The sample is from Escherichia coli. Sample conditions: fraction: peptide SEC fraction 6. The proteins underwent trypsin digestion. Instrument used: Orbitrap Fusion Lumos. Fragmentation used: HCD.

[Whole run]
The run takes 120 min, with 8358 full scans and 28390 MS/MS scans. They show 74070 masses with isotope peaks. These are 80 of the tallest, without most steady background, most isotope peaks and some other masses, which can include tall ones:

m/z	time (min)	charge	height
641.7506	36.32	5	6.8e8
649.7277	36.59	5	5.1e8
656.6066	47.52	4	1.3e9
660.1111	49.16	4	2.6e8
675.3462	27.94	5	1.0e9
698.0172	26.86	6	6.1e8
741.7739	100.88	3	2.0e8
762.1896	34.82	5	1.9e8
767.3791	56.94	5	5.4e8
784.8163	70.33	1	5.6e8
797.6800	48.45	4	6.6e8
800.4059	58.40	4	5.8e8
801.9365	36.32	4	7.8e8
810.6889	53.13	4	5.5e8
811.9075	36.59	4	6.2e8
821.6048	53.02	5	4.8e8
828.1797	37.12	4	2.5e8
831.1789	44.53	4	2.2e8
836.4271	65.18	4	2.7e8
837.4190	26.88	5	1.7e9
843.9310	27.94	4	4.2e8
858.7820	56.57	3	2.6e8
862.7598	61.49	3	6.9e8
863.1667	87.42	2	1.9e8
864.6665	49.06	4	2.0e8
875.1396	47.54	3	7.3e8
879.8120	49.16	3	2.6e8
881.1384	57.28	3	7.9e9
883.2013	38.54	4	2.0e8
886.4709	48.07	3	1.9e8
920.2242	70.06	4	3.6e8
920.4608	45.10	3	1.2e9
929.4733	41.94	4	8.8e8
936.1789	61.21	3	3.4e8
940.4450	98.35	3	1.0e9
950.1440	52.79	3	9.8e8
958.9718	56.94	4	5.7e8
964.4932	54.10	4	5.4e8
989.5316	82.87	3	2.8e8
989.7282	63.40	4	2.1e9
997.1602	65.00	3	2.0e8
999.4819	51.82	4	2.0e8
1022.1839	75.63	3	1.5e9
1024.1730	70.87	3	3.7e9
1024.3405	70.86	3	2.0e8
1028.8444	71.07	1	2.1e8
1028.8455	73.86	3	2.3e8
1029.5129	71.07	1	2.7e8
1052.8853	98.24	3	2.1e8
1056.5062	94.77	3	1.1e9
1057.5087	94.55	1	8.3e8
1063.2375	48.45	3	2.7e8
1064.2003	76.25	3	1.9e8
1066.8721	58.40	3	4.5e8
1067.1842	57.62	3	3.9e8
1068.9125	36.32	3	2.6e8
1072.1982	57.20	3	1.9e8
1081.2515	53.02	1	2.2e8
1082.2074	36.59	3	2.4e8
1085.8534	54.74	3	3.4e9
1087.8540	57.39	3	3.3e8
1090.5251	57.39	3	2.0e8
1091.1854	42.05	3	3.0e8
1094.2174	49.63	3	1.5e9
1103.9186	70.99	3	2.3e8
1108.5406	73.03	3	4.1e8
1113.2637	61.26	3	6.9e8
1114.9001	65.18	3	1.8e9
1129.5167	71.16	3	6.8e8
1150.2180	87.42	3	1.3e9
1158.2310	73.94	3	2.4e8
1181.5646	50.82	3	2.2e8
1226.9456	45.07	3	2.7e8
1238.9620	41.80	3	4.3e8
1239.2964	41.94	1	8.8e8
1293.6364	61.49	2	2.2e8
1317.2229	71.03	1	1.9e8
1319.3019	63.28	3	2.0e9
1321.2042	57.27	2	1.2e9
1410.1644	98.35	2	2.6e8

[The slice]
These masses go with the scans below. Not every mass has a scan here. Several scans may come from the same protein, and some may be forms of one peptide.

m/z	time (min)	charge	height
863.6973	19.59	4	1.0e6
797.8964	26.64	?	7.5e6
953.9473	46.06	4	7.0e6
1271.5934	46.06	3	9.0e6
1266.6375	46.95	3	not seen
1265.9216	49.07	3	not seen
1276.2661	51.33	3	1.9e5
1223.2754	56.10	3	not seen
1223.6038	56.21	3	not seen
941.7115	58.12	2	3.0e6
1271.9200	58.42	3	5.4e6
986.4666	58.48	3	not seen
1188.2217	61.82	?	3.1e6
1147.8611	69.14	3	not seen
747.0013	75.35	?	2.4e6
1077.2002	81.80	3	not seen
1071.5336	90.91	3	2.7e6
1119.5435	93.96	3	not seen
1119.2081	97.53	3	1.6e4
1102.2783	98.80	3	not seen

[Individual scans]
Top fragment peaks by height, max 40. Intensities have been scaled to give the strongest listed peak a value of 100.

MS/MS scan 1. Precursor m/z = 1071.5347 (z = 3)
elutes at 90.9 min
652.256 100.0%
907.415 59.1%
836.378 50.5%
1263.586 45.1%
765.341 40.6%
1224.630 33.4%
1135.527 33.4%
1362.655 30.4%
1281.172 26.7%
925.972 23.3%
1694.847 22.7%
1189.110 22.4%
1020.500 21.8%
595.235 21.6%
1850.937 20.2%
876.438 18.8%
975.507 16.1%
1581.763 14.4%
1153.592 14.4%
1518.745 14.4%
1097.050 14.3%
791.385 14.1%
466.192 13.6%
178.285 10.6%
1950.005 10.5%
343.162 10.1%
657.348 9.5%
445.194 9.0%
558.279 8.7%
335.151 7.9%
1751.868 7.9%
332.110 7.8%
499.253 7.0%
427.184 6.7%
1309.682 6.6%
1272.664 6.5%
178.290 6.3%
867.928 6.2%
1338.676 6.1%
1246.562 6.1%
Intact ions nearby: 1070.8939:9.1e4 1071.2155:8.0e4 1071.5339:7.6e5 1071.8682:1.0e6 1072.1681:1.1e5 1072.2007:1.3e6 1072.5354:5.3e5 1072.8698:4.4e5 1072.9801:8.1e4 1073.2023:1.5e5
Match: DDTILVSIMHVNNEIGVVQDIAAIGEMC(cam)R
Reliability: very high
From: Cysteine desulfurase IscS (iscS, P0A6B9)
Ion assignments: 652.256 y_5; 907.415 y_8; 836.378 y_7; 1263.586 y_11; 765.341 y_6; 1224.630 b_11; 1135.527 y_10; 1362.655 y_12; 1281.172 b_24++; 925.972 b_17++; 1694.847 b_15; 1189.110 b_22++; 1020.500 y_9; 595.235 y_4; 1850.937 b_17; 876.438 b_16++; 975.507 b_18++; 1581.763 b_14; 1153.592 b_21++; 1518.745 y_14; 1097.050 b_20++; 791.385 b_14++; 466.192 y_3; 1950.005 b_18; 343.162 internal VQD; 657.348 b_6; 445.194 b_4; 558.279 b_5; 335.151 y_2; 1751.868 b_16; 332.110 b_3; 427.184 b_4-H2O; 1309.682 b_25++; 1272.664 b_24-NH3++; 867.928 b_16-NH3++; 1338.676 b_12; 1246.562 y_11-NH3

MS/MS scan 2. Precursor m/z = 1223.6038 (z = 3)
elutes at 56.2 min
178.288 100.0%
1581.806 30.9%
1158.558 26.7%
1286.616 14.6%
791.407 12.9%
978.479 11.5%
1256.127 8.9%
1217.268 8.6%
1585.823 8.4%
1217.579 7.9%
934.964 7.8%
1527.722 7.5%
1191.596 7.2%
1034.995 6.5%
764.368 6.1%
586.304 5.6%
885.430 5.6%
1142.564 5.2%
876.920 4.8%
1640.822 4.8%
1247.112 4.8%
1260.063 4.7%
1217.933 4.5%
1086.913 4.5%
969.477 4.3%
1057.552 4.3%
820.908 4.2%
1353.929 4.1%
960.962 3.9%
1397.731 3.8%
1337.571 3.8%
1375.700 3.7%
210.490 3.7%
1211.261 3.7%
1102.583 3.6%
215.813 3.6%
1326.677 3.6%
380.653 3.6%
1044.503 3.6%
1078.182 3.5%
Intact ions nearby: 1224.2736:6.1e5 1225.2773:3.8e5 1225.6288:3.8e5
Match: VENIVREEMNNAGAIEVSMPVVQPADLWQESGR isolated at M+1
Reliability: high
From: Proline--tRNA ligase (proS, Q8X8W2)
Ion assignments: 1581.806 y_14; 1158.558 y_10; 1286.616 y_11; 791.407 y_14++; 978.479 b_18++; 1217.268 prec-H2O+++; 934.964 b_17++; 1527.722 b_14; 1191.596 b_22++; 1034.995 b_19-H2O++; 764.368 b_14++; 885.430 b_16++; 876.920 b_16-NH3++; 1640.822 b_15; 1247.112 b_23-NH3++; 969.477 b_18-H2O++; 820.908 b_15++

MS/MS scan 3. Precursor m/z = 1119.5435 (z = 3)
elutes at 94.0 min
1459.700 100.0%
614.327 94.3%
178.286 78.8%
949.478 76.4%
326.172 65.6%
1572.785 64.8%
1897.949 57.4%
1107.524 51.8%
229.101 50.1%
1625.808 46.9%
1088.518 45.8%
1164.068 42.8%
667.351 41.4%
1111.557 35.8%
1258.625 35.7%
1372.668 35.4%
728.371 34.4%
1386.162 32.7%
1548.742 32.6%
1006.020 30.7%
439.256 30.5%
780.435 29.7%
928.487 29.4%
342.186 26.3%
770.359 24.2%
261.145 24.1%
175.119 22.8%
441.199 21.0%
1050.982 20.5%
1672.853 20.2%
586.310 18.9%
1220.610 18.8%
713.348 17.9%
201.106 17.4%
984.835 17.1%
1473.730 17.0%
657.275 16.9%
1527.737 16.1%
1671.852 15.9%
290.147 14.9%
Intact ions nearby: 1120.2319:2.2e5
Match: VN(deam)FGGVTFFSGDHLYADNTGIILSEDPLDIE
Reliability: very low
Other contenders: VNFGGVTFFSGDHLYADN(deam)TGIILSEDPLDIE (very low)
Localization is not certain.
From: Regulator of ribonuclease activity A (rraA, P0A8R2), if the peptide is right
Ion assignments (first sequence): 1107.524 b_21++; 1625.808 y_15-H2O; 1164.068 b_22++; 1386.162 b_26++; 1548.742 b_29++; 261.145 y_2; 1050.982 b_20++; 586.310 y_5; 1220.610 b_23++

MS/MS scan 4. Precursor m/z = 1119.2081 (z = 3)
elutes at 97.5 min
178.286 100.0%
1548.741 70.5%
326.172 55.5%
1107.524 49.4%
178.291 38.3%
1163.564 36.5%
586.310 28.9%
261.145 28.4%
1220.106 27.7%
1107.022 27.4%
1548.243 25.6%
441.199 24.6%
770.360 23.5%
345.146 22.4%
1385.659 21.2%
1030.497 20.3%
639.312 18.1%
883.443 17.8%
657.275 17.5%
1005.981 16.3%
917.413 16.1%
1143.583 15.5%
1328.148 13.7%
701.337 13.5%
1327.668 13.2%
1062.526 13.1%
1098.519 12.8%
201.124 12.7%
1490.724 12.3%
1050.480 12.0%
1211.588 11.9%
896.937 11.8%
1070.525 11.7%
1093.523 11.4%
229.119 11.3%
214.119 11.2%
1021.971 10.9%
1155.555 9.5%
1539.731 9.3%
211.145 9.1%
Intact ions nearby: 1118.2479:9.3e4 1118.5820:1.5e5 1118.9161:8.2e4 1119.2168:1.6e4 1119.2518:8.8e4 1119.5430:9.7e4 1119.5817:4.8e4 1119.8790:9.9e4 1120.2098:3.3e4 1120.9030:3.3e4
Match: VNFGGVTFFSGDHLYADNTGIILSEDPLDIE
Reliability: high
From: Regulator of ribonuclease activity A (rraA, P0A8R2)
Ion assignments: 1548.741 b_29++ M+1; 326.172 internal DPL; 1107.524 b_21++ M+1; 1163.564 b_22++; 586.310 y_5; 261.145 y_2; 1220.106 b_23++; 1107.022 b_21++; 1548.243 b_29++; 441.199 internal DPLD; 1385.659 b_26++; 1030.497 y_9; 917.413 y_8; 1143.583 y_10; 1328.148 b_25++; 701.337 y_6; 1490.724 b_28++; 1050.480 b_20++; 1211.588 b_23-NH3++; 214.119 b_2; 1021.971 b_19++; 1539.731 b_29-NH3++

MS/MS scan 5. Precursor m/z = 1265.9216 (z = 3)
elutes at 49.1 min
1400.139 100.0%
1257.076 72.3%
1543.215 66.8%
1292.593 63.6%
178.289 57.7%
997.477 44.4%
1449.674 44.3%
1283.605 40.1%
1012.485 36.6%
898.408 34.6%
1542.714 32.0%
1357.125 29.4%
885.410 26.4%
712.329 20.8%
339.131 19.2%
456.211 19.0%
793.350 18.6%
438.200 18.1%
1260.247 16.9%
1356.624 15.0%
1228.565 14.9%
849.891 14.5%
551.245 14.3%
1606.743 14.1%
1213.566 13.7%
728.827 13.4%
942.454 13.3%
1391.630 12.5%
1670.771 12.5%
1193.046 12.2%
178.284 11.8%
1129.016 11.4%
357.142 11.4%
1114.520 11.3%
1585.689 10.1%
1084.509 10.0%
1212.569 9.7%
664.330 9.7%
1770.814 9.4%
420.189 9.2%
Match: N(-nh3)GTTVQQWVSQAGAQDC(cam)VLALENESNPHNLGGMMR
Reliability: moderate
From: Uncharacterized tRNA/rRNA methyltransferase YfiF (yfiF, P0AGJ6), if the peptide is right
Ion assignments: 1400.139 y_26++; 1257.076 y_23++; 1543.215 y_28++ M+1; 1292.593 y_24++; 997.477 b_9; 1449.674 y_27++; 1283.605 b_12; 1012.485 y_9; 898.408 b_8; 1542.714 y_28++; 1357.125 y_25++ M+1; 885.410 y_16++; 712.329 b_7; 339.131 b_4-H2O; 456.211 b_5; 793.350 y_14++; 438.200 b_5-H2O; 1260.247 prec-NH3+++; 1356.624 y_25++; 1228.565 y_22++; 849.891 y_15++; 551.245 y_5; 1606.743 y_29++; 1213.566 y_11; 728.827 y_13++; 1391.630 y_26-NH3++; 1670.771 y_30++; 1193.046 y_21++; 1129.016 y_20++; 357.142 b_4; 1585.689 y_14; 1084.509 b_10; 1212.569 b_11; 664.330 y_6

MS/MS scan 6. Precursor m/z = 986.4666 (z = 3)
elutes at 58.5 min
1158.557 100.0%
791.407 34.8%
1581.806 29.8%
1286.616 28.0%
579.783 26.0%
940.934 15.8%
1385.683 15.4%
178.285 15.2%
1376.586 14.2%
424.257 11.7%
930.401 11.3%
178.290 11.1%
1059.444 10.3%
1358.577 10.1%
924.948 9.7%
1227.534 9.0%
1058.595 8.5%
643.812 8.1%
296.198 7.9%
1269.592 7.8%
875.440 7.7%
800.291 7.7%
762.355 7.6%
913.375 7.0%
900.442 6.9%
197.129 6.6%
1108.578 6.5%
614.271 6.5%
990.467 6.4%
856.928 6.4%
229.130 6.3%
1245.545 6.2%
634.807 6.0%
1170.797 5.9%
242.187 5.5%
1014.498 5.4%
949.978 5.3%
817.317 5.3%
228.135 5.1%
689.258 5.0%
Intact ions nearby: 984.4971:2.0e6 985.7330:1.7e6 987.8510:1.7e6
Match: EEMNNAGAIEVSMPVVQPADLWQESGR
Reliability: very high
From: Proline--tRNA ligase (proS, Q8X8W2)
Ion assignments: 1158.557 y_10; 791.407 y_14++; 1581.806 y_14; 1286.616 y_11; 579.783 y_10++; 1385.683 y_12; 1376.586 b_13; 424.257 internal PVVQ; 930.401 b_9; 1059.444 b_10; 1358.577 b_13-H2O; 1227.534 b_12-H2O; 643.812 y_11++; 296.198 internal PVV; 1269.592 y_11-NH3; 875.440 y_7; 800.291 b_8-NH3; 762.355 y_6; 913.375 b_9-NH3; 900.442 y_16++; 197.129 internal PV; 990.467 y_8; 856.928 y_15++; 1245.545 b_12; 634.807 y_11-H2O++; 1014.498 y_18++; 949.978 y_17++; 817.317 b_8; 228.135 internal VQ; 689.258 b_6

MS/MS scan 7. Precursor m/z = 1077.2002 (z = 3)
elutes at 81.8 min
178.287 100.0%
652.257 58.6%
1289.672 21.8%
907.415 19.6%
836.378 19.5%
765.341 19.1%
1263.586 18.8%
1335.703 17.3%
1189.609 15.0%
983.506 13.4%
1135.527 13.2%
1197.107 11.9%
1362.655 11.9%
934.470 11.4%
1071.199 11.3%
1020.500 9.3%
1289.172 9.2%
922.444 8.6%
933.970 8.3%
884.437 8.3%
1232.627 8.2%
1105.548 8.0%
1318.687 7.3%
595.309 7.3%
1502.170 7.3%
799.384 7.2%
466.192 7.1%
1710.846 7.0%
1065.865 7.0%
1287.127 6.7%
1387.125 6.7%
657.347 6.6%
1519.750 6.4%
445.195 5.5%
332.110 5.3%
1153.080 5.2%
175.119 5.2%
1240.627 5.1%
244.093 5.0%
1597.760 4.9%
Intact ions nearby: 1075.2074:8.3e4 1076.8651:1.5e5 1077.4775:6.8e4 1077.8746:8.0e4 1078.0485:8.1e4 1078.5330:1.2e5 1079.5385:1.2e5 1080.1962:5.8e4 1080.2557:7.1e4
Match: DDTILVSIM(ox)HVNNEIGVVQDIAAIGEMC(cam)R isolated at M+1
Reliability: high
From: Cysteine desulfurase IscS (iscS, P0A6B9)
Ion assignments: 652.257 y_5; 1289.672 b_24++ M+1; 907.415 y_8; 836.378 y_7; 765.341 y_6; 1263.586 y_11; 983.506 b_18++; 1135.527 y_10; 1197.107 b_22++; 1362.655 y_12; 934.470 b_17++ M+1; 1071.199 prec-NH3+++; 1020.500 y_9; 1289.172 b_24++; 933.970 b_17++; 884.437 b_16++; 1232.627 b_23++; 799.384 b_14++; 466.192 y_3; 1710.846 b_15; 657.347 b_6; 445.195 b_4; 332.110 b_3; 1153.080 b_21-NH3++; 175.119 y_1; 1240.627 b_11; 244.093 internal NE; 1597.760 b_14

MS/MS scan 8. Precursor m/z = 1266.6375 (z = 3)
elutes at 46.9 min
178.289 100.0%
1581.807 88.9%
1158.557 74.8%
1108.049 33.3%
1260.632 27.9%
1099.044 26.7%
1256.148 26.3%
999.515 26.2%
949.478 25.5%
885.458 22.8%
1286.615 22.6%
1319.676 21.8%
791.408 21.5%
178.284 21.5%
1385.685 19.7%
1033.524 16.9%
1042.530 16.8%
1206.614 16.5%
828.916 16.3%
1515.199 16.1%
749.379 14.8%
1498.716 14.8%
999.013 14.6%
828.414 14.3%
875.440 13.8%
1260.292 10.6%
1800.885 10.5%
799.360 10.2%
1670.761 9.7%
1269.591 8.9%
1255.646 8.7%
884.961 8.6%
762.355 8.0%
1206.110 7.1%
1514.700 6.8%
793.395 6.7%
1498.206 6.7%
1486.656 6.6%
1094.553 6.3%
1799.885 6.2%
Match: KVENIVREEMNNAGAIEVSMPVVQPADLWQESGR isolated at M+2
Reliability: high
From: Proline--tRNA ligase (proS, Q8X8W2)
Ion assignments: 1581.807 y_14; 1158.557 y_10; 1108.049 b_20++; 1260.632 prec-NH3+++ M+1; 1099.044 b_20-H2O++; 1256.148 b_23++ M+1; 999.515 b_18++ M+1; 949.478 b_17++; 885.458 b_16++ M+1; 1286.615 y_11; 1319.676 b_24++; 791.408 y_14++; 1385.685 y_12; 1033.524 b_19-H2O++; 1042.530 b_19++; 1206.614 b_22++ M+1; 828.916 b_15++ M+1; 999.013 b_18++; 828.414 b_15++; 875.440 y_7; 1260.292 prec-NH3+++; 1800.885 y_16 M+1; 1269.591 y_11-NH3; 1255.646 b_23++; 884.961 b_16++; 762.355 y_6; 1206.110 b_22++; 1799.885 y_16

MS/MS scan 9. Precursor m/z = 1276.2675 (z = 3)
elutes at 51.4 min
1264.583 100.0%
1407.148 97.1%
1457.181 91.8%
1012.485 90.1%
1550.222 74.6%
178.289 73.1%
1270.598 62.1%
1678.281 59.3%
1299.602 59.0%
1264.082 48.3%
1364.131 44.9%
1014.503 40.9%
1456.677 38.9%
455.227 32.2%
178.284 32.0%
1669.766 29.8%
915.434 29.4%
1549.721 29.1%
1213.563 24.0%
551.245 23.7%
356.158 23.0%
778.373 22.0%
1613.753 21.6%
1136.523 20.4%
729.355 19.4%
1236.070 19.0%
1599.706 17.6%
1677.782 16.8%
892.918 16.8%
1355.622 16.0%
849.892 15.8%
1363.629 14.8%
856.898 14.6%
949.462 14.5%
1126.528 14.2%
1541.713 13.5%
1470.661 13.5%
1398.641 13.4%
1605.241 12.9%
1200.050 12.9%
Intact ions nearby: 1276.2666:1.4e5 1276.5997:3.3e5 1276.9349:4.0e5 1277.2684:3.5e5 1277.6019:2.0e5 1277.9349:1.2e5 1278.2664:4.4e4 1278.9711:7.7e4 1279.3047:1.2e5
Match: NGTTVQQWVSQAGAQDC(cam)VLALENE(me)SNPHNLGGMMR
Reliability: high
From: Uncharacterized tRNA/rRNA methyltransferase YfiF (yfiF, P0AGJ6)
Ion assignments: 1264.583 y_23++ M+1; 1407.148 y_26++; 1457.181 y_27++ M+1; 1012.485 y_9; 1550.222 y_28++ M+1; 1270.598 prec-NH3+++; 1678.281 y_30++ M+1; 1299.602 y_24++; 1264.082 y_23++; 1364.131 y_25++ M+1; 1014.503 b_9; 1456.677 y_27++; 455.227 b_5-H2O; 915.434 b_8; 1549.721 y_28++; 1213.563 y_11; 551.245 y_5; 356.158 b_4-H2O; 778.373 y_7; 1613.753 y_29++; 729.355 b_7; 1599.706 y_14; 1677.782 y_30++; 1363.629 y_25++; 856.898 y_15++; 1126.528 y_10; 1470.661 y_13; 1398.641 y_26-NH3++; 1605.241 y_29-NH3++; 1200.050 y_21++

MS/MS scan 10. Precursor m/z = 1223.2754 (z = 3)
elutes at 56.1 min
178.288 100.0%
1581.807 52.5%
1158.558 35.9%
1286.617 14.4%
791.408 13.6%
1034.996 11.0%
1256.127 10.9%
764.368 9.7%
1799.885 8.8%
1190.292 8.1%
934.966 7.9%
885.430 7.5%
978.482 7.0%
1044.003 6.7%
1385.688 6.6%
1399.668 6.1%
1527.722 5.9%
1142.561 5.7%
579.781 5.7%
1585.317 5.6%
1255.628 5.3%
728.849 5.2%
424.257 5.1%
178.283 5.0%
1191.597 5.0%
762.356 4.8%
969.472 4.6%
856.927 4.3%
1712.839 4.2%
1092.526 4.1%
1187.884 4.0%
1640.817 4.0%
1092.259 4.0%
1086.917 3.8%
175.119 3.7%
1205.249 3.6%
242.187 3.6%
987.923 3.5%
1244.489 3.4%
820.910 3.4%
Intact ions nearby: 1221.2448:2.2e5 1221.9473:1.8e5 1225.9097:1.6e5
Relative to scan 6, the neutral mass is about 710.43 Da heavier. Shared peaks include scan 6's y_6, y_10, y_10++, y_11, y_12, y_14, y_14++ and y_15++. Shifted by that mass: that scan's b_6 to 1399.668 (b_12 here), b_8 to 1527.722 (b_14 here), b_9 to 1640.817 (b_15 here).
Match: VENIVREEMNNAGAIEVSMPVVQPADLWQESGR
Reliability: high
From: Proline--tRNA ligase (proS, Q8X8W2)
Ion assignments: 1581.807 y_14; 1158.558 y_10; 1286.617 y_11; 791.408 y_14++; 1034.996 b_19-H2O++; 1256.127 b_23++ M+1; 764.368 b_14++; 1799.885 y_16; 934.966 b_17++; 885.430 b_16++; 978.482 b_18++; 1044.003 b_19++; 1385.688 y_12; 1399.668 b_12; 1527.722 b_14; 579.781 y_10++; 1255.628 b_23++; 728.849 b_13++; 424.257 internal PVVQ; 1191.597 b_22++; 762.356 y_6; 969.472 b_18-H2O++; 856.927 y_15++; 1712.839 y_15; 1092.526 b_20++; 1640.817 b_15; 175.119 y_1; 820.910 b_15++

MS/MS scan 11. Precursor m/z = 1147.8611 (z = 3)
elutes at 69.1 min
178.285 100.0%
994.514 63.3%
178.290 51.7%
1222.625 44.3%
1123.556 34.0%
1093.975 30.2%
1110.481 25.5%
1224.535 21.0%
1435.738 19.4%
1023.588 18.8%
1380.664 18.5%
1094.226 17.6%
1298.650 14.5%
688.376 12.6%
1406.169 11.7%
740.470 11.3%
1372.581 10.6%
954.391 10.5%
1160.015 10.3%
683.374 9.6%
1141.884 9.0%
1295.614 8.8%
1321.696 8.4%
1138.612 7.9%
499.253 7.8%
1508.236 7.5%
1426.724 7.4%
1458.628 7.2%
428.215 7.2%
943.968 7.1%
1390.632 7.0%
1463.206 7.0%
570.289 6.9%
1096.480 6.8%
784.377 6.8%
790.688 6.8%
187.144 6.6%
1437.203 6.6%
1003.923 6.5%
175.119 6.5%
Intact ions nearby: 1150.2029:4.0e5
Match: M(ox)KYDTSELC(cam)DIYQEDVNVVEPLFSNFGGR
Reliability: high
From: Regulator of ribonuclease activity A (rraA, P0A8R2)
Ion assignments: 994.514 y_9; 1222.625 y_11; 1123.556 y_10; 1110.481 b_18++; 1224.535 b_20++; 1435.738 y_13; 1372.581 b_11; 954.391 b_15++; 1160.015 b_19++; 1321.696 y_12; 428.215 internal DVNV; 784.377 y_7; 1003.923 b_16++; 175.119 y_1

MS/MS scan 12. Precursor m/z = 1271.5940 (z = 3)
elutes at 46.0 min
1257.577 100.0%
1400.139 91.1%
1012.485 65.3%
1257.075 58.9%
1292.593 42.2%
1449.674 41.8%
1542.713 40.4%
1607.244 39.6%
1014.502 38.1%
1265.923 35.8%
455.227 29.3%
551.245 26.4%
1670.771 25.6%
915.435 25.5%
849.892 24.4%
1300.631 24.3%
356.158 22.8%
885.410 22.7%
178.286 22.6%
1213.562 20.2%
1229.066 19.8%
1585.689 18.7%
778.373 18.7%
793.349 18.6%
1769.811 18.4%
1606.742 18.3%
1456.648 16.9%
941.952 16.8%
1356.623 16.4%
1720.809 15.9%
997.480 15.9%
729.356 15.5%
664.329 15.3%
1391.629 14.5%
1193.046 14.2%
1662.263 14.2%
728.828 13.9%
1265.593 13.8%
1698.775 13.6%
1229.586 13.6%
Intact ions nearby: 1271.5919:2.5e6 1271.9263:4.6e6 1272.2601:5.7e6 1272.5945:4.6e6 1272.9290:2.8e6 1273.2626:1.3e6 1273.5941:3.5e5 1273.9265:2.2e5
Compared with scan 9, this peptide measures about 14.02 Da lighter. The peaks in common include scan 9's b_7, b_8, b_9, y_5, y_7, y_9 and y_11. Shifted by that mass, divided by the ion's charge: that scan's y_13 to 1456.648, y_14 to 1585.689, y_15++ to 849.892, y_21++ to 1193.046, y_23++ to 1257.075.
Match: NGTTVQQWVSQAGAQDC(cam)VLALENESNPHNLGGMMR
Reliability: very high
From: Uncharacterized tRNA/rRNA methyltransferase YfiF (yfiF, P0AGJ6)
Ion assignments: 1257.577 y_23++ M+1; 1400.139 y_26++; 1012.485 y_9; 1257.075 y_23++; 1292.593 y_24++; 1449.674 y_27++; 1542.713 y_28++; 1607.244 y_29++ M+1; 1014.502 b_9; 1265.923 prec-NH3+++; 455.227 b_5-H2O; 551.245 y_5; 1670.771 y_30++; 915.435 b_8; 849.892 y_15++; 1300.631 b_12; 356.158 b_4-H2O; 885.410 y_16++; 1213.562 y_11; 1585.689 y_14; 778.373 y_7; 793.349 y_14++; 1769.811 y_16; 1606.742 y_29++; 1456.648 y_13; 941.952 y_17++; 1356.623 y_25++; 997.480 b_9-NH3; 729.356 b_7; 664.329 y_6; 1391.629 y_26-NH3++; 1193.046 y_21++; 1662.263 y_30-NH3++; 728.828 y_13++; 1265.593 prec-H2O+++; 1698.775 y_15; 1229.586 b_11

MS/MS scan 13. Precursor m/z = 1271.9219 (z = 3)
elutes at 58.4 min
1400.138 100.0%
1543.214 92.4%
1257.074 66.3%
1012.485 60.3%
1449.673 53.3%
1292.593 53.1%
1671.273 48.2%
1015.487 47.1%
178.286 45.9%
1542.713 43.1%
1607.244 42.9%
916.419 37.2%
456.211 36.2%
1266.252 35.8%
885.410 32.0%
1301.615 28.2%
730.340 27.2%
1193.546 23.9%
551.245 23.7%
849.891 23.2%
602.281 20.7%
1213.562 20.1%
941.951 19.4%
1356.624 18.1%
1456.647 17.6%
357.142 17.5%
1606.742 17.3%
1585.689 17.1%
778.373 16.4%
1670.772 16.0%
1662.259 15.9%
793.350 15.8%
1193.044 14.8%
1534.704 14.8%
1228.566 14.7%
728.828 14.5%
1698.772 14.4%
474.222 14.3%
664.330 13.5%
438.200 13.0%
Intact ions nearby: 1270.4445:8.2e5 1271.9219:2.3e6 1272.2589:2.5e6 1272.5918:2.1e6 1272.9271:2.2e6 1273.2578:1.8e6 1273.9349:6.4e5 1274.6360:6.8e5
Against scan 12, the neutral mass is about 0.98 Da heavier. Recurring here: scan 12's y_23++, y_24++, y_25++, y_26++, y_27++, y_28++, y_29++ and y_30++. Moved by the same mass: scan 12's b_7 to 730.340, b_8 to 916.419, b_9 to 1015.487, b_12 to 1301.615.
Match: N(deam)GTTVQQWVSQAGAQDC(cam)VLALENESNPHNLGGMMR
Reliability: very high
From: Uncharacterized tRNA/rRNA methyltransferase YfiF (yfiF, P0AGJ6)
Ion assignments: 1400.138 y_26++; 1543.214 y_28++ M+1; 1257.074 y_23++; 1012.485 y_9; 1449.673 y_27++; 1292.593 y_24++; 1671.273 y_30++ M+1; 1015.487 b_9; 1542.713 y_28++; 1607.244 y_29++ M+1; 916.419 b_8; 456.211 b_5-H2O; 1266.252 prec-NH3+++; 885.410 y_16++; 1301.615 b_12; 730.340 b_7; 1193.546 y_21++ M+1; 551.245 y_5; 849.891 y_15++; 602.281 b_6; 1213.562 y_11; 941.951 y_17++; 1356.624 y_25++; 1456.647 y_13; 357.142 b_4-H2O; 1606.742 y_29++; 1585.689 y_14; 778.373 y_7; 1670.772 y_30++; 1662.259 y_30-NH3++; 793.350 y_14++; 1193.044 y_21++; 1228.566 y_22++; 728.828 y_13++; 1698.772 y_15; 474.222 b_5; 664.330 y_6

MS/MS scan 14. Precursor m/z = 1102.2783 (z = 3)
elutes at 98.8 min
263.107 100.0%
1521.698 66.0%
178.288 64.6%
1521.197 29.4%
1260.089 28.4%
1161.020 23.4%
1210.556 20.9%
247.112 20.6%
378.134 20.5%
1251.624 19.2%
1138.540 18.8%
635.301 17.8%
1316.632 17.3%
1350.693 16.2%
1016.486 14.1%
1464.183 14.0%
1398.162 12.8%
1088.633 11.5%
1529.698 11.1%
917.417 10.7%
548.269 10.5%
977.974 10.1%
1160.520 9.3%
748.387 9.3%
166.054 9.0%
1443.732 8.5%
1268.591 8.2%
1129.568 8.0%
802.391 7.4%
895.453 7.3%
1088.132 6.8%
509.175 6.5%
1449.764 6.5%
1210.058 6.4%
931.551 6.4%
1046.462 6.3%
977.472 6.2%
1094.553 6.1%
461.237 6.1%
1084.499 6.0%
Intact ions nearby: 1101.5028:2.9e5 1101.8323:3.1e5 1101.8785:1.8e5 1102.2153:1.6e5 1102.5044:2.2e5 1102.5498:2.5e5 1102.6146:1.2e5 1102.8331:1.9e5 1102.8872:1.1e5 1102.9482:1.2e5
Match: SALRPLDVAGLSQLLVQVSNLIVDC(cam)PEIQR isolated at M+1
Reliability: low
From: Peptidyl-lysine N-acetyltransferase PatZ (patZ, P76594), if the peptide is right
Ion assignments: 1016.486 y_8; 1088.633 b_21++ M+1; 917.417 y_7; 1443.732 y_12; 1129.568 y_9; 802.391 y_6; 1088.132 b_21++

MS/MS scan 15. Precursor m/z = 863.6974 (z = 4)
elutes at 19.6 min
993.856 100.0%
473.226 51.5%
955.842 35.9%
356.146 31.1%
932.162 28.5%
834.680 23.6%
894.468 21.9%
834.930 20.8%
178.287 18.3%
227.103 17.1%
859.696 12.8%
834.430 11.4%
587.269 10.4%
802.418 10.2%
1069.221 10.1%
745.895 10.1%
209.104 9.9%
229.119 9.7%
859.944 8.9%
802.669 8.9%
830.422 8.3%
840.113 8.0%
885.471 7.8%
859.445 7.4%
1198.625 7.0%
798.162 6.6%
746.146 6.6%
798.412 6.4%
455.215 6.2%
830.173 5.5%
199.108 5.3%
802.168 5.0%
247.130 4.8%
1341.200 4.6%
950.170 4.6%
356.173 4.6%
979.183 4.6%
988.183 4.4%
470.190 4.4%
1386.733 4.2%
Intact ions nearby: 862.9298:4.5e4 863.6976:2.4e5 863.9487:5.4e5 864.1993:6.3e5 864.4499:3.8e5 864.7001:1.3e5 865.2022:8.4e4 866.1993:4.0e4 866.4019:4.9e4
Match: AHFTKPNIVIKPNANSRPTGDTTGYLANPEEV
Reliability: high
From: Probable anaerobic dimethyl sulfoxide reductase chain YnfG (ynfG, P0AAJ1)
Ion assignments: 993.856 b_28+++; 473.226 y_4; 955.842 b_27+++; 356.146 internal PEE; 932.162 b_26+++; 894.468 b_25+++; 227.103 internal PE; 859.696 prec-NH3++++ M+1; 587.269 y_5; 1069.221 b_30+++; 209.104 b_2; 229.119 y_2-H2O; 859.944 prec-NH3++++ M+2; 840.113 b_24+++; 859.445 prec-NH3++++; 455.215 y_4-H2O; 199.108 internal PT; 247.130 y_2; 1341.200 b_25++; 356.173 b_3; 470.190 internal NPEE

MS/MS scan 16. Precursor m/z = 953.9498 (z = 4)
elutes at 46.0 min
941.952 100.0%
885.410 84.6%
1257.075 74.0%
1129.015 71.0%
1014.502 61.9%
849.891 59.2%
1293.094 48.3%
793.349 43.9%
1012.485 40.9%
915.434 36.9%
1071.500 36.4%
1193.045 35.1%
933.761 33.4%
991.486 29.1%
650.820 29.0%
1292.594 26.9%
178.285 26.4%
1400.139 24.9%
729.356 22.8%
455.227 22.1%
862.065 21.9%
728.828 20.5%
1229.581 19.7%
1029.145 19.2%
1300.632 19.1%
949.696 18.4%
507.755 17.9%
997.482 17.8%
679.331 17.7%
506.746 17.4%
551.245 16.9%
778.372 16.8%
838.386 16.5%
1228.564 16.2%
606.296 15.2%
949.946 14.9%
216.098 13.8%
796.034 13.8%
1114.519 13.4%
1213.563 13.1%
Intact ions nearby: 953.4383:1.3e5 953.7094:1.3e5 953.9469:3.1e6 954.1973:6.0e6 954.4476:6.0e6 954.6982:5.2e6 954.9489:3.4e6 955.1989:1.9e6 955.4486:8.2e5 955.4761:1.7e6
Same neutral mass as scan 12, in a different charge state and at about the same time. Recurring here: scan 12's y_14++, y_15++, y_16++, y_17++, y_21++, y_23++, y_24++ and y_26++.
Match: NGTTVQQWVSQAGAQDC(cam)VLALENESNPHNLGGMMR
Reliability: very high
From: Uncharacterized tRNA/rRNA methyltransferase YfiF (yfiF, P0AGJ6)
Ion assignments: 941.952 y_17++; 885.410 y_16++; 1257.075 y_23++; 1129.015 y_20++; 1014.502 b_9; 849.891 y_15++; 1293.094 y_24++ M+1; 793.349 y_14++; 1012.485 y_9; 915.434 b_8; 1071.500 y_19++; 1193.045 y_21++; 933.761 y_26+++; 991.486 y_18++; 1292.594 y_24++; 1400.139 y_26++; 729.356 b_7; 455.227 b_5-H2O; 862.065 y_24+++; 728.828 y_13++; 1300.632 b_12; 949.696 prec-NH3++++; 997.482 b_9-NH3; 506.746 y_9++; 551.245 y_5; 778.372 y_7; 838.386 y_23+++; 1228.564 y_22++; 949.946 prec-NH3++++ M+1; 216.098 internal SQ; 1213.563 y_11

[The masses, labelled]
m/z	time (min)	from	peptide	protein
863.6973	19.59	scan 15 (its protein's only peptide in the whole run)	AHFTKPNIVIKPNANSRPTGDTTGYLANPEEV	ynfG (rests on one peptide)
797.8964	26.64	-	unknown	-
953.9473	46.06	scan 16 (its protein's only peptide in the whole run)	NGTTVQQWVSQAGAQDC(cam)VLALENESNPHNLGGMMR	yfiF (rests on one peptide)
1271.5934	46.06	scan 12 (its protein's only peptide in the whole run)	NGTTVQQWVSQAGAQDC(cam)VLALENESNPHNLGGMMR	yfiF (rests on one peptide)
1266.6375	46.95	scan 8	KVENIVREEMNNAGAIEVSMPVVQPADLWQESGR isolated at M+2	proS
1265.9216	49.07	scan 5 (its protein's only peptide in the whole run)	N(-nh3)GTTVQQWVSQAGAQDC(cam)VLALENESNPHNLGGMMR (uncertain)	yfiF, if the peptide is right (rests on one peptide)
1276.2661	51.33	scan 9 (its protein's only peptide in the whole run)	NGTTVQQWVSQAGAQDC(cam)VLALENE(me)SNPHNLGGMMR	yfiF (rests on one peptide)
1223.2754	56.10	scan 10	VENIVREEMNNAGAIEVSMPVVQPADLWQESGR	proS
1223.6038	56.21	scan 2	VENIVREEMNNAGAIEVSMPVVQPADLWQESGR isolated at M+1	proS
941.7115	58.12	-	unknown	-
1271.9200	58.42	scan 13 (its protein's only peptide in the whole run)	N(deam)GTTVQQWVSQAGAQDC(cam)VLALENESNPHNLGGMMR	yfiF (rests on one peptide)
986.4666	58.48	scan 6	EEMNNAGAIEVSMPVVQPADLWQESGR	proS
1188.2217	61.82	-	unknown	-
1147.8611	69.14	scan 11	M(ox)KYDTSELC(cam)DIYQEDVNVVEPLFSNFGGR	rraA
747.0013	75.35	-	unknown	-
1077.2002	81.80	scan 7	DDTILVSIM(ox)HVNNEIGVVQDIAAIGEMC(cam)R isolated at M+1	iscS
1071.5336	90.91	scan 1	DDTILVSIMHVNNEIGVVQDIAAIGEMC(cam)R	iscS
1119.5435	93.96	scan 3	VN(deam)FGGVTFFSGDHLYADNTGIILSEDPLDIE (only a guess)	rraA, if the peptide is right
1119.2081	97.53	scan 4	VNFGGVTFFSGDHLYADNTGIILSEDPLDIE	rraA
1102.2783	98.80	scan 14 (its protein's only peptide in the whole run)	SALRPLDVAGLSQLLVQVSNLIVDC(cam)PEIQR isolated at M+1 (uncertain)	patZ, if the peptide is right (rests on one peptide)

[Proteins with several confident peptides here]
- Scans 2, 6, 8 and 10: 3 peptides of Proline--tRNA ligase (proS, Q8X8W2). These scans cover residues 52-85 of its 572 residues.
- Scans 4 and 11: 2 peptides of Regulator of ribonuclease activity A (rraA, P0A8R2). These scans cover residues 1-29 and 131-161 of its 161 residues. Scan 3 may belong here too.